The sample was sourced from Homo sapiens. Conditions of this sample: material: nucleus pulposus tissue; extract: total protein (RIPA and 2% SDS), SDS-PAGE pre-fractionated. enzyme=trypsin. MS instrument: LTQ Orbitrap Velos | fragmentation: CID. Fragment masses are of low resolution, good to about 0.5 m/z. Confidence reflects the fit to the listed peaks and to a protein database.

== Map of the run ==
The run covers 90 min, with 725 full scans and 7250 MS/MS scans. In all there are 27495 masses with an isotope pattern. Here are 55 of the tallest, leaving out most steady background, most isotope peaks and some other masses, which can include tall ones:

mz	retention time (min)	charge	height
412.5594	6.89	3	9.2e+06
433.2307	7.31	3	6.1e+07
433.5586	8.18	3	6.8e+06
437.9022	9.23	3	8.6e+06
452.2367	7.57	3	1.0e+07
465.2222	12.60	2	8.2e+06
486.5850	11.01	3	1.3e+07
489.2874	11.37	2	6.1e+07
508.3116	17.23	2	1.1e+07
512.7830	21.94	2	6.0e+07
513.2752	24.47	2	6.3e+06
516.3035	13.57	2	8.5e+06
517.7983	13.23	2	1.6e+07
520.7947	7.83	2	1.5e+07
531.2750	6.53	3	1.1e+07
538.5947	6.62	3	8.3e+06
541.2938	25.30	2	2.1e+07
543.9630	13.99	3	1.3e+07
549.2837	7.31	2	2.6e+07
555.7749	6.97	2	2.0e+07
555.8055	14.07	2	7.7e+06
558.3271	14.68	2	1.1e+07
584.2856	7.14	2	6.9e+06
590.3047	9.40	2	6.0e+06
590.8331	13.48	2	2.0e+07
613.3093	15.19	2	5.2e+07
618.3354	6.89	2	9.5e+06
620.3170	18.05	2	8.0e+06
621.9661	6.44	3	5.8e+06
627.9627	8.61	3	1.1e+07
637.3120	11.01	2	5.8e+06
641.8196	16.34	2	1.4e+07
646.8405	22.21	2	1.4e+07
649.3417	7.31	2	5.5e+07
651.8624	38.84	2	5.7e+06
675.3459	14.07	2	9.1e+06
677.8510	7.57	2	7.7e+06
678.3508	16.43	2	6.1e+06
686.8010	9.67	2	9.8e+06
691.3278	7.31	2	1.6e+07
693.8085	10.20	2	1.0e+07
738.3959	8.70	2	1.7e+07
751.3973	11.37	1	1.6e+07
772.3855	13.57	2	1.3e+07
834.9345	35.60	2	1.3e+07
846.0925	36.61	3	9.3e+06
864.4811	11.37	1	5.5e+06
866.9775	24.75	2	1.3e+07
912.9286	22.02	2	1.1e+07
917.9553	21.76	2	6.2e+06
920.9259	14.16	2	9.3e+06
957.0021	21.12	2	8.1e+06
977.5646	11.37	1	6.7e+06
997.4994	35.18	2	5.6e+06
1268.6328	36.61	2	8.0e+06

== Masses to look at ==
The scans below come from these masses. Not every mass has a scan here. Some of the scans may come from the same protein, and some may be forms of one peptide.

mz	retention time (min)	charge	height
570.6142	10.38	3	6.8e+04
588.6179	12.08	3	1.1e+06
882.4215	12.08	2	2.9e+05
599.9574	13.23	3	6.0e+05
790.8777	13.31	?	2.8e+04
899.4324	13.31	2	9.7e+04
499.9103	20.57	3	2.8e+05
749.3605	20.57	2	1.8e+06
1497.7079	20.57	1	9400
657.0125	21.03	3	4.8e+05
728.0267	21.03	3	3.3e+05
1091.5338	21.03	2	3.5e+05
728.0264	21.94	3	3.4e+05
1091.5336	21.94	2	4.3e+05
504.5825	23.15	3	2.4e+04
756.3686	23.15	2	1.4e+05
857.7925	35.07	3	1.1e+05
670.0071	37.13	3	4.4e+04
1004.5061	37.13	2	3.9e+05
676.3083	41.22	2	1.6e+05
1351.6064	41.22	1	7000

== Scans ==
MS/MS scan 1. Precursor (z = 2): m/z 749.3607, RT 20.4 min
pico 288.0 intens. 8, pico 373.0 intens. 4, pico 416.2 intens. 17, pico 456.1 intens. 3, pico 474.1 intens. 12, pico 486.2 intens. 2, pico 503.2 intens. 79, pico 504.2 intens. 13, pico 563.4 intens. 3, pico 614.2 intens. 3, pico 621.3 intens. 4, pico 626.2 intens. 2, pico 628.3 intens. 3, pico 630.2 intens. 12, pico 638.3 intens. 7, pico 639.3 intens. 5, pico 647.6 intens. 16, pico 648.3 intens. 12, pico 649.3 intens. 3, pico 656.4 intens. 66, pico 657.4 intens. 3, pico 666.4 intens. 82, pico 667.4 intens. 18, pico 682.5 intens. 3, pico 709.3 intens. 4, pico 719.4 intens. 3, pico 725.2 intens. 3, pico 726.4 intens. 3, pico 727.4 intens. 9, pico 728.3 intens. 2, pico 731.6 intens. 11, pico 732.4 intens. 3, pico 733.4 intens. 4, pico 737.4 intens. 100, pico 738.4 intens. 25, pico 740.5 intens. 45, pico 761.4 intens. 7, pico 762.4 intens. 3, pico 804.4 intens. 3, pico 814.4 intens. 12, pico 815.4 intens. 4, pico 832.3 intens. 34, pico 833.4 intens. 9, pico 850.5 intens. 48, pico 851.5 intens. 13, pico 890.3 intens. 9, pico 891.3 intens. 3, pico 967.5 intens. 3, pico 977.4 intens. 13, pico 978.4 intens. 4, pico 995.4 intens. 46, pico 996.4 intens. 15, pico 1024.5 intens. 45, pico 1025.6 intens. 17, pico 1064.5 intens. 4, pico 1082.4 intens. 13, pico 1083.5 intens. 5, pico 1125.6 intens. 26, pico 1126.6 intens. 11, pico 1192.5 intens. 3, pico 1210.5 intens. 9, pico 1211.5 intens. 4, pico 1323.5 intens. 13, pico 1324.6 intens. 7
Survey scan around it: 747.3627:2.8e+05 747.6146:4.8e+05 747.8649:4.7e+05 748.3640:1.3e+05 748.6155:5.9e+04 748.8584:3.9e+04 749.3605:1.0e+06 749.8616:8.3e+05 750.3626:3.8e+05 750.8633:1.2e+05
Peptide call: GEWTC(pam)IAYSQLR
Confidence in the match: 99%
From: Fibronectin (FN1, P02751)
Peak labels:
m/z 416.2: y3
m/z 503.2: y4
m/z 666.4: y5
m/z 737.4: y6
m/z 850.5: y7
m/z 1024.5: y8
m/z 1125.6: y9
m/z 563.4: y9^2+
m/z 656.4: y10^2+
m/z 373.0: b3
m/z 474.1: b4
m/z 761.4: b6
m/z 832.3: b7
m/z 995.4: b8
m/z 1082.4: b9
m/z 1210.5: b10
m/z 1323.5: b11
m/z 486.2: y4-17
m/z 719.4: y6-18
m/z 456.1: b4-18
m/z 630.2: b5-18
m/z 814.4: b7-18
m/z 977.4: b8-18
m/z 1064.5: b9-18
m/z 1192.5: b10-18
m/z 733.4: a6
m/z 804.4: a7
m/z 967.5: a8
m/z 648.3: b5 or y5-18
m/z 740.5: p-18^2+
m/z 504.2: y4 iso1
m/z 667.4: y5 iso1
m/z 738.4: y6 iso1
m/z 762.4: b6 iso1
m/z 833.4: b7 iso1
m/z 851.5: y7 iso1
m/z 996.4: b8 iso1
m/z 1025.6: y8 iso1
m/z 1083.5: b9 iso1
m/z 1126.6: y9 iso1
m/z 1211.5: b10 iso1
m/z 1324.6: b11 iso1

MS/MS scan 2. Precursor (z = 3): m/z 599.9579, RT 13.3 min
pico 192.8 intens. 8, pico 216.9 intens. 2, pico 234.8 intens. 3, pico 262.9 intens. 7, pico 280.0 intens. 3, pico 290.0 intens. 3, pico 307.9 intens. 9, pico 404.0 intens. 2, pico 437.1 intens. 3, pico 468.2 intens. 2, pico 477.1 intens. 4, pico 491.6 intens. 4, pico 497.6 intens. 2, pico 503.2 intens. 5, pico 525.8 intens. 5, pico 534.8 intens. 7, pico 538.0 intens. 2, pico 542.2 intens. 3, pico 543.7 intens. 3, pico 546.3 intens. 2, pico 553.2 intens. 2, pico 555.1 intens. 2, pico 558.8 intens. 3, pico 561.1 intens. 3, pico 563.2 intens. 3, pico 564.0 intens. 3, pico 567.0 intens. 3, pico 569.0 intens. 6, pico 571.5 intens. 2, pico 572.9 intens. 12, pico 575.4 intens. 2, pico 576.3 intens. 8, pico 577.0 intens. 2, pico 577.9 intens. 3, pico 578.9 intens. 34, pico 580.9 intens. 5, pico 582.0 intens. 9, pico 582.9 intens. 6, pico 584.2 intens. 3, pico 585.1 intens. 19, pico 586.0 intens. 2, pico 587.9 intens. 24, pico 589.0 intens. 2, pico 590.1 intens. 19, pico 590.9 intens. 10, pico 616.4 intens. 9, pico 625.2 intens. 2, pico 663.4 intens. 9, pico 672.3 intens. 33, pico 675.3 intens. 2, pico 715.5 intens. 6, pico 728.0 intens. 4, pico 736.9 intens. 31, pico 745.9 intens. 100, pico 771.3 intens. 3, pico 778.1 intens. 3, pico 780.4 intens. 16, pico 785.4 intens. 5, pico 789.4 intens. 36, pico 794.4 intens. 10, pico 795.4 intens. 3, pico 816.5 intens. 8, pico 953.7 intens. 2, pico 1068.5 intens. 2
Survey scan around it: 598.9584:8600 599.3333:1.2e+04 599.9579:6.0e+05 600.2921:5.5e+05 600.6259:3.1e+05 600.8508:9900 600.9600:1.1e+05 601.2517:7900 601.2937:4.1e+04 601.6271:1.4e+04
Peptide call: (cam)-YSFC(pam)TDHTVLVQTR
Confidence in the match: 85%
From: Fibronectin (FN1, P02751)
Peak labels:
m/z 503.2: y4
m/z 616.4: y5
m/z 715.5: y6
m/z 816.5: y7
m/z 953.7: y8
m/z 1068.5: y9
m/z 534.8: y9^2+
m/z 585.1: y10^2+
m/z 672.3: y11^2+
m/z 745.9: y12^2+
m/z 789.4: y13^2+
m/z 542.2: b8^2+
m/z 663.4: y11-18^2+
m/z 736.9: y12-18^2+
m/z 780.4: y13-18^2+

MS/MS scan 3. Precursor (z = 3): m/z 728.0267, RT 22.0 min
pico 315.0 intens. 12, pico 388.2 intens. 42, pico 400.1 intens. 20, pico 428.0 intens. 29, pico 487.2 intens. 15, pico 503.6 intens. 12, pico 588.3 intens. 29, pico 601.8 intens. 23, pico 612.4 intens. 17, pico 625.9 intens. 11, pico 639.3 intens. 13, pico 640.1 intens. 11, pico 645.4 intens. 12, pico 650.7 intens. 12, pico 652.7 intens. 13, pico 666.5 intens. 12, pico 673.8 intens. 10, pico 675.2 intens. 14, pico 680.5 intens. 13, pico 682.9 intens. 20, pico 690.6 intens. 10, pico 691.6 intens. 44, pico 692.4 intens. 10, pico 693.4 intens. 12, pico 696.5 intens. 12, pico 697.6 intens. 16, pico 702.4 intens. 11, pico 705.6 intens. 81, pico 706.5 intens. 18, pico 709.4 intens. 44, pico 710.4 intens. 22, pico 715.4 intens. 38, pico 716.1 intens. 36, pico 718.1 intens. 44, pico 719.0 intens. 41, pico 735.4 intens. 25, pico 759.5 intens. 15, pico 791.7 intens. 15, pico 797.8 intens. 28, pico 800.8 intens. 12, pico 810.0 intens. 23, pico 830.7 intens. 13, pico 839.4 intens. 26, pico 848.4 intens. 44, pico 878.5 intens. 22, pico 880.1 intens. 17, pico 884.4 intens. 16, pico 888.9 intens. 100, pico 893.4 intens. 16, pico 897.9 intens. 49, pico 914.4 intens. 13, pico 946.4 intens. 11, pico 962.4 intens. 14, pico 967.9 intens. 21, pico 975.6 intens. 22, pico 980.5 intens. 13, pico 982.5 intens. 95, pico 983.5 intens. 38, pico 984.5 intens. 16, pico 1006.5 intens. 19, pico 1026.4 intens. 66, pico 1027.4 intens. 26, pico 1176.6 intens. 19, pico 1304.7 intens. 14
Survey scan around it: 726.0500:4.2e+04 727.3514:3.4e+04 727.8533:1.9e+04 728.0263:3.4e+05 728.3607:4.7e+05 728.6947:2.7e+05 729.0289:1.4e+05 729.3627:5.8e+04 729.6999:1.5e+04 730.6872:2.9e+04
Peptide call: ITYGETGGNSPVQE(me)FTVPGSK
Confidence in the match: 90%
From: Fibronectin (FN1, P02751)
Peak labels:
m/z 388.2: y4
m/z 487.2: y5
m/z 588.3: y6
m/z 735.4: y7
m/z 878.5: y8
m/z 1006.5: y9
m/z 601.8: y11^2+
m/z 645.4: y12^2+
m/z 702.4: y13^2+
m/z 759.5: y15^2+
m/z 810.0: y16^2+
m/z 893.4: b9
m/z 980.5: b10
m/z 1176.6: b12
m/z 1304.7: b13
m/z 652.7: b13^2+
m/z 797.8: b15^2+
m/z 848.4: b16^2+
m/z 897.9: b17^2+
m/z 946.4: b18^2+
m/z 962.4: b10-18
m/z 715.4: b14-18^2+
m/z 839.4: b16-18^2+
m/z 888.9: b17-18^2+

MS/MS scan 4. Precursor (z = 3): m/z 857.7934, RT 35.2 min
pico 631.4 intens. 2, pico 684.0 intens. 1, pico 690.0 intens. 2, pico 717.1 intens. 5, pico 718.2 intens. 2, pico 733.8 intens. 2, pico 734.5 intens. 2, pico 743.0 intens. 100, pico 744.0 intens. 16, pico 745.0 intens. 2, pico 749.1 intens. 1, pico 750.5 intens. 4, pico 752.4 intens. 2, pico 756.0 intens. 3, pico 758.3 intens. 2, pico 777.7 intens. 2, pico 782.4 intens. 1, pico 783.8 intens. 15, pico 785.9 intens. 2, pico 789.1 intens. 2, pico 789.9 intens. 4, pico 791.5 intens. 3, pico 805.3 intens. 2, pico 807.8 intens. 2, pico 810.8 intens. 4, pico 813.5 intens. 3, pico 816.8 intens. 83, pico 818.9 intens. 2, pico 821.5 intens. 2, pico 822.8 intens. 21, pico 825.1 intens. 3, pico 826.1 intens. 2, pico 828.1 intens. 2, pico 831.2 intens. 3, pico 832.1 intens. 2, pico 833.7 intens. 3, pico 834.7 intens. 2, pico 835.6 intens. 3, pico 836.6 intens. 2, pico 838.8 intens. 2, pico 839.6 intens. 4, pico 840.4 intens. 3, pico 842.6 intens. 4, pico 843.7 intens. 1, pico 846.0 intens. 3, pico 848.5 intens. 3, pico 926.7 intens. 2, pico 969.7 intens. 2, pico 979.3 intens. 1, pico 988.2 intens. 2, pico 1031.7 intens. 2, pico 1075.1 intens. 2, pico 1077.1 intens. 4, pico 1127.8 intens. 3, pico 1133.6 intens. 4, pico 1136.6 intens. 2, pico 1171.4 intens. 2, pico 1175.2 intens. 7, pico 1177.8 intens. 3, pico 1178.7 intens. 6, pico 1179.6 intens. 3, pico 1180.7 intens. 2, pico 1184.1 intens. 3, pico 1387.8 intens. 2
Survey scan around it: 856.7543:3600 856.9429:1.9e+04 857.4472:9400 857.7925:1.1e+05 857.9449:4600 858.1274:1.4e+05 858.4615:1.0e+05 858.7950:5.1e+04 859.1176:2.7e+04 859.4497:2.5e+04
Peptide call: VVTPLSPPTNLHLEANPDTGVLTVS
Confidence in the match: 90%
From: Fibronectin (FN1, P02751)
Peak labels:
m/z 783.8: y15^2+
m/z 842.6: b16^2+
m/z 1077.1: b21^2+
m/z 1133.6: b22^2+
m/z 1184.1: b23^2+

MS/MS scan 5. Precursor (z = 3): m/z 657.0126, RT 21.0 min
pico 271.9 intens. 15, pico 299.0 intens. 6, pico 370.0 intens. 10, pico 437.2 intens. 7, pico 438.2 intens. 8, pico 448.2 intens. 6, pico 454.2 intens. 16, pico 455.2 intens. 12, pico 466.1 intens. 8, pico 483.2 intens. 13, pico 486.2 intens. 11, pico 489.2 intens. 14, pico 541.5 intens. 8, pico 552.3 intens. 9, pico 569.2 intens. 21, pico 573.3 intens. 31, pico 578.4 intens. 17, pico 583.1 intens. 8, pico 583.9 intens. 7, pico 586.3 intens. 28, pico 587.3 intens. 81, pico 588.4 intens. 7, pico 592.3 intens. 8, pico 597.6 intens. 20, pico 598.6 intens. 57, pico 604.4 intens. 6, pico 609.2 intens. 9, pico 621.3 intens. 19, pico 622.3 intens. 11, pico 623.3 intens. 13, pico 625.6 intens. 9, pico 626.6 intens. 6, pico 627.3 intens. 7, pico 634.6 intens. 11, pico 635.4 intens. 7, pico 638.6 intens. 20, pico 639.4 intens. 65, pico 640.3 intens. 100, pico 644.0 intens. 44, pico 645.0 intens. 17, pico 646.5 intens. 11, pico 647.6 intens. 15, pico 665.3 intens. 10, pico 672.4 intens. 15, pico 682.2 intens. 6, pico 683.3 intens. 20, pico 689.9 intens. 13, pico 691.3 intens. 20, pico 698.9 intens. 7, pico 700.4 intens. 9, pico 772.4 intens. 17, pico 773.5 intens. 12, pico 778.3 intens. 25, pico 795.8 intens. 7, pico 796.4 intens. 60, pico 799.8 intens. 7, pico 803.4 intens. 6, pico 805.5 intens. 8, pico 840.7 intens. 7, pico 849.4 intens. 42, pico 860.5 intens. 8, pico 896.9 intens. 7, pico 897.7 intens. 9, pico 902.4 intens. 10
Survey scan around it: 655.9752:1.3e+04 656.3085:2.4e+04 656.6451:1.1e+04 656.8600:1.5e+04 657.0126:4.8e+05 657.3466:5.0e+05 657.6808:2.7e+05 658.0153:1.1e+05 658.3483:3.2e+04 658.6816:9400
Peptide call: E(me)ESPLLIGQQSTVSDVPR
Confidence in the match: 40%
Next best: EE(me)SPLLIGQQSTVSDVPR (40%)
From: Fibronectin (FN1, P02751), if the peptide is right
Peak labels (top candidate):
m/z 486.2: y4
m/z 573.3: y5
m/z 672.4: y6
m/z 860.5: y8
m/z 587.3: y11^2+
m/z 644.0: y12^2+
m/z 700.4: y13^2+
m/z 805.5: y15^2+
m/z 683.3: b6
m/z 796.4: b7
m/z 598.6: b11^2+
m/z 698.9: b13^2+
m/z 799.8: b15^2+
m/z 665.3: b6-18
m/z 640.3: b12-18^2+
m/z 849.4: b16^2+ or y16^2+

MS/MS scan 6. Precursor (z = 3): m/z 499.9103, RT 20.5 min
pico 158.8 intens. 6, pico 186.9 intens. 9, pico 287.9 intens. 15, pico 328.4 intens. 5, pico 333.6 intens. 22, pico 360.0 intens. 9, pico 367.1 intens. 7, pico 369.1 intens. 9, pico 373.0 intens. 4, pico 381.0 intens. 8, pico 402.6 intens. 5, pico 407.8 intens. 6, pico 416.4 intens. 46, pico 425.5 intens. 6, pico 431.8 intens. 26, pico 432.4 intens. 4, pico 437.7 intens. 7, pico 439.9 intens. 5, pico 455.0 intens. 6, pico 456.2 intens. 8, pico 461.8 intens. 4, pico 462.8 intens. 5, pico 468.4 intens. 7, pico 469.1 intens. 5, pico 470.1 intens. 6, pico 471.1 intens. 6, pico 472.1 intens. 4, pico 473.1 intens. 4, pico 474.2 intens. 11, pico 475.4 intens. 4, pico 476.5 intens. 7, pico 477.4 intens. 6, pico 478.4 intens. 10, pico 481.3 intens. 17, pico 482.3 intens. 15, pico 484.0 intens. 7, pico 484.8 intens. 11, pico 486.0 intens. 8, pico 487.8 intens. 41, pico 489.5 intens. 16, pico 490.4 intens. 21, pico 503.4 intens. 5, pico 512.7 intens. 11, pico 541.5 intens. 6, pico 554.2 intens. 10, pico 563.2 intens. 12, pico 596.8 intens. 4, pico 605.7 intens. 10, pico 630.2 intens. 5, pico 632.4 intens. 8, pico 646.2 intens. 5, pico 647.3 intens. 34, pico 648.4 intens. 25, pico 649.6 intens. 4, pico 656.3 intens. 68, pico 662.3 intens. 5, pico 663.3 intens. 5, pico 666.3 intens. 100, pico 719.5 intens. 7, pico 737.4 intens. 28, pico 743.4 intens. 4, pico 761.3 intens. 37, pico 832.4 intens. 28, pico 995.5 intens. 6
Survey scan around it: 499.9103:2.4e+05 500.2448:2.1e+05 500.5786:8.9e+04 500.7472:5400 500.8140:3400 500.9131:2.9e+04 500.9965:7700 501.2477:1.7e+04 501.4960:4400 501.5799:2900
The same neutral mass as scan 1, at another charge and at about the same time. The peaks in common include that scan's b6, b7, b8, y4, y5, y6, y9^2+ and y10^2+.
Peptide call: GEWTC(pam)IAYSQLR
Confidence in the match: 99%
From: Fibronectin (FN1, P02751)
Peak labels:
m/z 503.4: y4
m/z 666.3: y5
m/z 333.6: y5^2+
m/z 737.4: y6
m/z 369.1: y6^2+
m/z 512.7: y8^2+
m/z 563.2: y9^2+
m/z 656.3: y10^2+
m/z 474.2: b4
m/z 761.3: b6
m/z 832.4: b7
m/z 995.5: b8
m/z 605.7: b10^2+
m/z 662.3: b11^2+
m/z 554.2: y9-18^2+
m/z 647.3: y10-18^2+
m/z 456.2: b4-18
m/z 630.2: b5-18
m/z 489.5: b8-18^2+
m/z 416.4: y3 or b7^2+

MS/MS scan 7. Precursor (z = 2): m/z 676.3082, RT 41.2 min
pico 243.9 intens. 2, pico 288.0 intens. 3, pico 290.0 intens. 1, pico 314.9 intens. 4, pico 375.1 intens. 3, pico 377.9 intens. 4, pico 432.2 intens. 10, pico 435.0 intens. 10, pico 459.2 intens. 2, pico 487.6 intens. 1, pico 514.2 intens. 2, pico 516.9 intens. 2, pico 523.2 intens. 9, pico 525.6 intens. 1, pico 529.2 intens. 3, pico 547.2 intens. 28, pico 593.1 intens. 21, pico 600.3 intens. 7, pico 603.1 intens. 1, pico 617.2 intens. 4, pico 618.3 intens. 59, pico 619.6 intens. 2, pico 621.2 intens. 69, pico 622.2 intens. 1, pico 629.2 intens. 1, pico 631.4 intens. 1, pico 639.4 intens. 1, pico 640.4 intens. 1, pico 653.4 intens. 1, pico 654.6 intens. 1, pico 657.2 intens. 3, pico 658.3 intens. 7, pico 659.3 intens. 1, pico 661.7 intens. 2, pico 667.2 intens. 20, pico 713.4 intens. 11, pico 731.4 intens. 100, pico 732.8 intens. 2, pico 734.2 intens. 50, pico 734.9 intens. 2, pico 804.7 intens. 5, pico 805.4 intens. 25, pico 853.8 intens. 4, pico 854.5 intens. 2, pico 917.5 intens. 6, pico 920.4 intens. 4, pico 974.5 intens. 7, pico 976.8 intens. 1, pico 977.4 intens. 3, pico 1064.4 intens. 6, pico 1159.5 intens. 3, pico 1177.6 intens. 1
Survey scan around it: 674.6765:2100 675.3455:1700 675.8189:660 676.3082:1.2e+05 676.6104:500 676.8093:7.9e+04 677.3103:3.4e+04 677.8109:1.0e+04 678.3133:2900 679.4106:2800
Peptide call: AQYEELAEQN(deam)R
Confidence in the match: 85%
Next best: AQYEELAEQ(deam)NR (10%)
From: Keratin, type I cytoskeletal 24 (KRT24, Q2M2I5) (or a close relative), a common contaminant
Peak labels (top candidate):
m/z 547.2: y4
m/z 618.3: y5
m/z 731.4: y6
m/z 621.2: b5
m/z 734.2: b6
m/z 805.4: b7
m/z 529.2: y4-18
m/z 600.3: y5-18
m/z 713.4: y6-18
m/z 1159.5: b10-18
m/z 667.2: p-18^2+
m/z 622.2: b5 iso1

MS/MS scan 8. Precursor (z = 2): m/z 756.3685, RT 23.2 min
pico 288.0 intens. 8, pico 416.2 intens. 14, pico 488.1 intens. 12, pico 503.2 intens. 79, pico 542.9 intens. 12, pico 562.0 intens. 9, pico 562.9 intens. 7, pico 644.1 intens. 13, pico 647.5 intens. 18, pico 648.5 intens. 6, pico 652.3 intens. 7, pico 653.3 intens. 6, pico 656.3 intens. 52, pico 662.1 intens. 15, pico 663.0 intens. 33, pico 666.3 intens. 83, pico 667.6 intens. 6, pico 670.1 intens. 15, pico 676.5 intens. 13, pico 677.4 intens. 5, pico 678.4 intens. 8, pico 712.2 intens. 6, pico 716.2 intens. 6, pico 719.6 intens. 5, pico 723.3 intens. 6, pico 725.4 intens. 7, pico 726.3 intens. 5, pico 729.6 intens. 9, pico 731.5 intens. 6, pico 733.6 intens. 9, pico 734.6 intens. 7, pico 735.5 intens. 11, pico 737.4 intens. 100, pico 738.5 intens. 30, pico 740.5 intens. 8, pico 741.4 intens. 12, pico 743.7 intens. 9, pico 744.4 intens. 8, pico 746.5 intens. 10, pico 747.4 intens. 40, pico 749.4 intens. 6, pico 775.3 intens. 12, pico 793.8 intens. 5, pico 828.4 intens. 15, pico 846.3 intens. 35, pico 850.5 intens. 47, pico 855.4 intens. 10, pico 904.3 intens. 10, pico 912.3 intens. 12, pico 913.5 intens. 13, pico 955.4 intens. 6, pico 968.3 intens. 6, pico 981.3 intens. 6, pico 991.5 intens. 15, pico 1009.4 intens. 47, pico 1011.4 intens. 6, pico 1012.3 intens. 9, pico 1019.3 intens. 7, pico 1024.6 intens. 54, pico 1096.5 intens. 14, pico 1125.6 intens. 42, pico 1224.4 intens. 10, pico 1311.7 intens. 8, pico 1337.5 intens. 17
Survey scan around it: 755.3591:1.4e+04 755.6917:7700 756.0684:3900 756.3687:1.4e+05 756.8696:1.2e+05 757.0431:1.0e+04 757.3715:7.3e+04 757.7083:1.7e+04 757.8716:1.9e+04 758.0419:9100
Compared with scan 6, the neutral mass is about 14.01 Da heavier. The peaks in common include that scan's y4, y5, y6 and y10^2+. Shifted by that mass: scan 6's b4 to 488.1, b6 to 775.3, b7 to 846.3, b8 to 1009.4.
Peptide call: GE(me)WTC(pam)IAYSQLR
Confidence in the match: 90%
From: Fibronectin (FN1, P02751)
Peak labels:
m/z 416.2: y3
m/z 503.2: y4
m/z 666.3: y5
m/z 737.4: y6
m/z 850.5: y7
m/z 1024.6: y8
m/z 1125.6: y9
m/z 1311.7: y10
m/z 656.3: y10^2+
m/z 488.1: b4
m/z 662.1: b5
m/z 775.3: b6
m/z 846.3: b7
m/z 1009.4: b8
m/z 1096.5: b9
m/z 1224.4: b10
m/z 1337.5: b11
m/z 647.5: y10-18^2+
m/z 644.1: b5-18
m/z 828.4: b7-18
m/z 991.5: b8-18
m/z 747.4: p-18^2+
m/z 738.5: y6 iso1

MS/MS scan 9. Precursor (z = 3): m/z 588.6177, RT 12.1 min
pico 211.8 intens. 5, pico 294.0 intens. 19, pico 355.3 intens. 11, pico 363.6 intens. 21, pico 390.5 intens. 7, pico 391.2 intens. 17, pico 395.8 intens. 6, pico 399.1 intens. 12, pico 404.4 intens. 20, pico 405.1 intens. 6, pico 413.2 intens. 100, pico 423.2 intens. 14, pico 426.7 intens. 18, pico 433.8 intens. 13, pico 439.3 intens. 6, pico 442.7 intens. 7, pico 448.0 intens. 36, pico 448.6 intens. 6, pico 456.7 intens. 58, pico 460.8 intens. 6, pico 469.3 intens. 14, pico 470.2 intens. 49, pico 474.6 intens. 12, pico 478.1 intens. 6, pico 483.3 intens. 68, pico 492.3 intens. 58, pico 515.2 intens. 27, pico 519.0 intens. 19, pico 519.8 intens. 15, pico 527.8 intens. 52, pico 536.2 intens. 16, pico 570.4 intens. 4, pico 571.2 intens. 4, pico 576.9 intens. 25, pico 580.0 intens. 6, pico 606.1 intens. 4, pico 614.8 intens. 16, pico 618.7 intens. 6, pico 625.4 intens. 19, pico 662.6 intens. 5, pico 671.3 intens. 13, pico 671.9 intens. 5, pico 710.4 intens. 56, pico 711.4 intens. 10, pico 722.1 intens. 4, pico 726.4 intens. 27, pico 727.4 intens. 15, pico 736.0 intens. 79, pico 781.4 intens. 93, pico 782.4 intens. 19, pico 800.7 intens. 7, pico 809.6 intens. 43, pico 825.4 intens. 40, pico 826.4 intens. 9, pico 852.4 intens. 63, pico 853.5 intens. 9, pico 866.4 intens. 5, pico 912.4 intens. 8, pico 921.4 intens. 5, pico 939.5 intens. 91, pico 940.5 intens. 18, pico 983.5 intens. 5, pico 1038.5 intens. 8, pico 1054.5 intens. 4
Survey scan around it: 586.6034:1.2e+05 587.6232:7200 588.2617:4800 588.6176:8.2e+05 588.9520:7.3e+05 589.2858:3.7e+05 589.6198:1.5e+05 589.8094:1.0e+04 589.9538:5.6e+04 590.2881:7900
Peptide call: DRDQPNVSAAC(pam)LEFK
Confidence in the match: 99%
From: Cartilage intermediate layer protein 1 (CILP, O75339)
Peak labels:
m/z 423.2: y3
m/z 536.2: y4
m/z 710.4: y5
m/z 781.4: y6
m/z 391.2: y6^2+
m/z 852.4: y7
m/z 426.7: y7^2+
m/z 939.5: y8
m/z 470.2: y8^2+
m/z 1038.5: y9
m/z 576.9: y10^2+
m/z 625.4: y11^2+
m/z 515.2: b4
m/z 726.4: b6
m/z 363.6: b6^2+
m/z 825.4: b7
m/z 413.2: b7^2+
m/z 912.4: b8
m/z 456.7: b8^2+
m/z 983.5: b9
m/z 492.3: b9^2+
m/z 1054.5: b10
m/z 527.8: b10^2+
m/z 614.8: b11^2+
m/z 671.3: b12^2+
m/z 736.0: b13^2+
m/z 809.6: b14^2+
m/z 404.4: b7-18^2+
m/z 483.3: b9-18^2+
m/z 711.4: y5 iso1
m/z 727.4: b6 iso1
m/z 782.4: y6 iso1
m/z 826.4: b7 iso1
m/z 853.5: y7 iso1
m/z 940.5: y8 iso1

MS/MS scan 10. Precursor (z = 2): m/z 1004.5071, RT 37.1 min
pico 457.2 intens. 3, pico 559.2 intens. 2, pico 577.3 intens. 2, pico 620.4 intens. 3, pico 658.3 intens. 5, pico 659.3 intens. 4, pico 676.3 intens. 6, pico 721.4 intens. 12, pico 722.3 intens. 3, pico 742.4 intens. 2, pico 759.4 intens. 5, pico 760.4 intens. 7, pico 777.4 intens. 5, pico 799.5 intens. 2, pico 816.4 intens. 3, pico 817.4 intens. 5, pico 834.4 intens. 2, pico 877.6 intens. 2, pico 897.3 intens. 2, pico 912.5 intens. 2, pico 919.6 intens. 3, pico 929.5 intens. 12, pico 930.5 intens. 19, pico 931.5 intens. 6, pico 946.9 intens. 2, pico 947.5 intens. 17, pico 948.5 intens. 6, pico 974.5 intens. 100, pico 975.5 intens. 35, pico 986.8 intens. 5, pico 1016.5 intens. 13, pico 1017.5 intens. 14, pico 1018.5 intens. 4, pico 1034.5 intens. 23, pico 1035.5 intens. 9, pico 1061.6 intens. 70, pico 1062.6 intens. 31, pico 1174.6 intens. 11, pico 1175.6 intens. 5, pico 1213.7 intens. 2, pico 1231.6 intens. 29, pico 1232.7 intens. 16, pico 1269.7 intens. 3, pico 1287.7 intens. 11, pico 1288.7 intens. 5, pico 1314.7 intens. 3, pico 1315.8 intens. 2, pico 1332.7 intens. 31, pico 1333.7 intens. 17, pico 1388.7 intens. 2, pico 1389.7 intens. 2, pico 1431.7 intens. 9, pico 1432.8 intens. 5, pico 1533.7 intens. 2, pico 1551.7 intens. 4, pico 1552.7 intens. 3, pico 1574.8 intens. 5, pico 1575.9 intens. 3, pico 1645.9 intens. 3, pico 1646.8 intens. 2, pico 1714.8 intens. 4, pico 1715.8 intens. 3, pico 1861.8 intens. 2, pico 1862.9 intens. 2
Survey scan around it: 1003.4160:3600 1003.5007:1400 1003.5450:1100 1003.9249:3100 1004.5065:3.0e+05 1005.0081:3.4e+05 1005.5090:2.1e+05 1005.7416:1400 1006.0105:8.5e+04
Peptide call: NTFAE(me)VTGLSPGVTYYFK
Confidence in the match: 90%
From: Fibronectin (FN1, P02751)
Peak labels:
m/z 457.2: y3
m/z 620.4: y4
m/z 721.4: y5
m/z 974.5: y8
m/z 1061.6: y9
m/z 1174.6: y10
m/z 1231.6: y11
m/z 1332.7: y12
m/z 1431.7: y13
m/z 1574.8: y14
m/z 1645.9: y15
m/z 577.3: b5
m/z 676.3: b6
m/z 777.4: b7
m/z 834.4: b8
m/z 947.5: b9
m/z 1034.5: b10
m/z 1287.7: b13
m/z 1388.7: b14
m/z 1551.7: b15
m/z 1714.8: b16
m/z 1861.8: b17
m/z 1213.7: y11-18
m/z 1314.7: y12-18
m/z 559.2: b5-18
m/z 658.3: b6-18
m/z 759.4: b7-18
m/z 760.4: b7-17
m/z 816.4: b8-18
m/z 817.4: b8-17
m/z 929.5: b9-18
m/z 930.5: b9-17
m/z 1016.5: b10-18
m/z 1017.5: b10-17
m/z 1269.7: b13-18
m/z 1533.7: b15-18
m/z 919.6: a9
m/z 722.3: y5 iso1
m/z 931.5: b9-17 iso1
m/z 948.5: b9 iso1
m/z 975.5: y8 iso1
m/z 1018.5: b10-17 iso1
m/z 1035.5: b10 iso1
m/z 1062.6: y9 iso1
m/z 1175.6: y10 iso1
m/z 1232.7: y11 iso1
m/z 1288.7: b13 iso1
m/z 1333.7: y12 iso1
m/z 1389.7: b14 iso1
m/z 1432.8: y13 iso1
m/z 1552.7: b15 iso1
m/z 1575.9: y14 iso1
m/z 1646.8: y15 iso1
m/z 1715.8: b16 iso1
m/z 1862.9: b17 iso1

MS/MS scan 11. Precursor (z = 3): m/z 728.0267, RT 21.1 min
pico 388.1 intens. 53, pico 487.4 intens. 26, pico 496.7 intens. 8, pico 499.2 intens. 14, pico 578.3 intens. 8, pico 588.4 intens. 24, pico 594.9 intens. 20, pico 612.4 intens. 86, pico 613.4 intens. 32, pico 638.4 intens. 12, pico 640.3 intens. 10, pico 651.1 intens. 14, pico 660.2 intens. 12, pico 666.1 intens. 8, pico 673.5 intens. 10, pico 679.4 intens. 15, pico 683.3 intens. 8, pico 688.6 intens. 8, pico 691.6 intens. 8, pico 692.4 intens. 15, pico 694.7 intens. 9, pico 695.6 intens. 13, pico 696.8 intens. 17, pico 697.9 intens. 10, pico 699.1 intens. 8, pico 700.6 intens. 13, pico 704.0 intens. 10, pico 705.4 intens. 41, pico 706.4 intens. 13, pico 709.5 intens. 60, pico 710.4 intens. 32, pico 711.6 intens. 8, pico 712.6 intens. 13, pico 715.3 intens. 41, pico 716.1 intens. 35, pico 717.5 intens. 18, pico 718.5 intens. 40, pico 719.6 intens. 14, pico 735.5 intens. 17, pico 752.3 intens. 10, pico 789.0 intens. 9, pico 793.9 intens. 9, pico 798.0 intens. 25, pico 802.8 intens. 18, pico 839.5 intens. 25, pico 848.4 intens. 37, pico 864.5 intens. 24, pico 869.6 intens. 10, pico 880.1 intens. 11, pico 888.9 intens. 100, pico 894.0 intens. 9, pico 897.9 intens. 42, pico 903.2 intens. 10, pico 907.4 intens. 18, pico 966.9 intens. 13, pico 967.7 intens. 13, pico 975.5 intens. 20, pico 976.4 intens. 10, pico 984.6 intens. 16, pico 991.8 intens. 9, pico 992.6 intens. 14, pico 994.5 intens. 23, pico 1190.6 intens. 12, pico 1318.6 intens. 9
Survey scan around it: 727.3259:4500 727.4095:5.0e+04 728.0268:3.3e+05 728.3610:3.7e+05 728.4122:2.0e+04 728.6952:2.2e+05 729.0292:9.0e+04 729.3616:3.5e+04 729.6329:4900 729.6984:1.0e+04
Same precursor as scan 3. A modification may sit on another residue here, which would move the fragments between the two sites. Shared peaks include scan 3's b15^2+, b16^2+, b17^2+, y4, y5, y6 and y7.
Peptide call: ITYGE(me)TGGNSPVQEFTVPGSK
Confidence in the match: 85%
From: Fibronectin (FN1, P02751)
Peak labels:
m/z 388.1: y4
m/z 487.4: y5
m/z 588.4: y6
m/z 735.5: y7
m/z 864.5: y8
m/z 992.6: y9
m/z 594.9: y11^2+
m/z 638.4: y12^2+
m/z 695.6: y13^2+
m/z 752.3: y15^2+
m/z 903.2: y18^2+
m/z 984.6: y19^2+
m/z 578.3: b5
m/z 679.4: b6
m/z 907.4: b9
m/z 994.5: b10
m/z 1190.6: b12
m/z 1318.6: b13
m/z 660.2: b13^2+
m/z 798.0: b15^2+
m/z 848.4: b16^2+
m/z 897.9: b17^2+
m/z 651.1: b13-18^2+
m/z 789.0: b15-18^2+
m/z 839.5: b16-18^2+

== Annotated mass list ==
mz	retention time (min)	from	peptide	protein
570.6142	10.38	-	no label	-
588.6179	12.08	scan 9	DRDQPNVSAAC(pam)LEFK	CILP
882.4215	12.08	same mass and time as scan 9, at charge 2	DRDQPNVSAAC(pam)LEFK	CILP
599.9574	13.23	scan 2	(cam)-YSFC(pam)TDHTVLVQTR	FN1
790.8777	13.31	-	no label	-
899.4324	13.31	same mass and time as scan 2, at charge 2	(cam)-YSFC(pam)TDHTVLVQTR	FN1
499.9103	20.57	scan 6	GEWTC(pam)IAYSQLR	FN1
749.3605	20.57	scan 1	GEWTC(pam)IAYSQLR	FN1
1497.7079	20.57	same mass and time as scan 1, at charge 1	GEWTC(pam)IAYSQLR	FN1
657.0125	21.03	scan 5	E(me)ESPLLIGQQSTVSDVPR (only a guess)	FN1, if the peptide is right
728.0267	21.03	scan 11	ITYGE(me)TGGNSPVQEFTVPGSK	FN1
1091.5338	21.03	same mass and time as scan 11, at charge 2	ITYGE(me)TGGNSPVQEFTVPGSK	FN1
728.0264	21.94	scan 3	ITYGETGGNSPVQE(me)FTVPGSK	FN1
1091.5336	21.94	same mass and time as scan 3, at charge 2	ITYGETGGNSPVQE(me)FTVPGSK	FN1
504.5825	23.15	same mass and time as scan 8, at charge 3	GE(me)WTC(pam)IAYSQLR	FN1
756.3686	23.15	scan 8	GE(me)WTC(pam)IAYSQLR	FN1
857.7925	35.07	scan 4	VVTPLSPPTNLHLEANPDTGVLTVS	FN1
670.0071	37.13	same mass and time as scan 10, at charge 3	NTFAE(me)VTGLSPGVTYYFK	FN1
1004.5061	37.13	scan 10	NTFAE(me)VTGLSPGVTYYFK	FN1
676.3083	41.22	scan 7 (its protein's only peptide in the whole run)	AQYEELAEQN(deam)R (site uncertain)	KRT24 (or a close relative), a contaminant (rests on one peptide)
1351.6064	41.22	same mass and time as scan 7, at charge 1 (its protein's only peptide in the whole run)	AQYEELAEQN(deam)R (site uncertain)	KRT24 (or a close relative), a contaminant (rests on one peptide)

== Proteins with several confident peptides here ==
- Scans 1, 2, 3, 4, 6, 8, 10 and 11: 5 peptides of Fibronectin (FN1, P02751). These scans cover residues 398-411, 504-515, 959-976, 1170-1194 and 1571-1591 of its 2477 residues. Scan 5 may belong here too.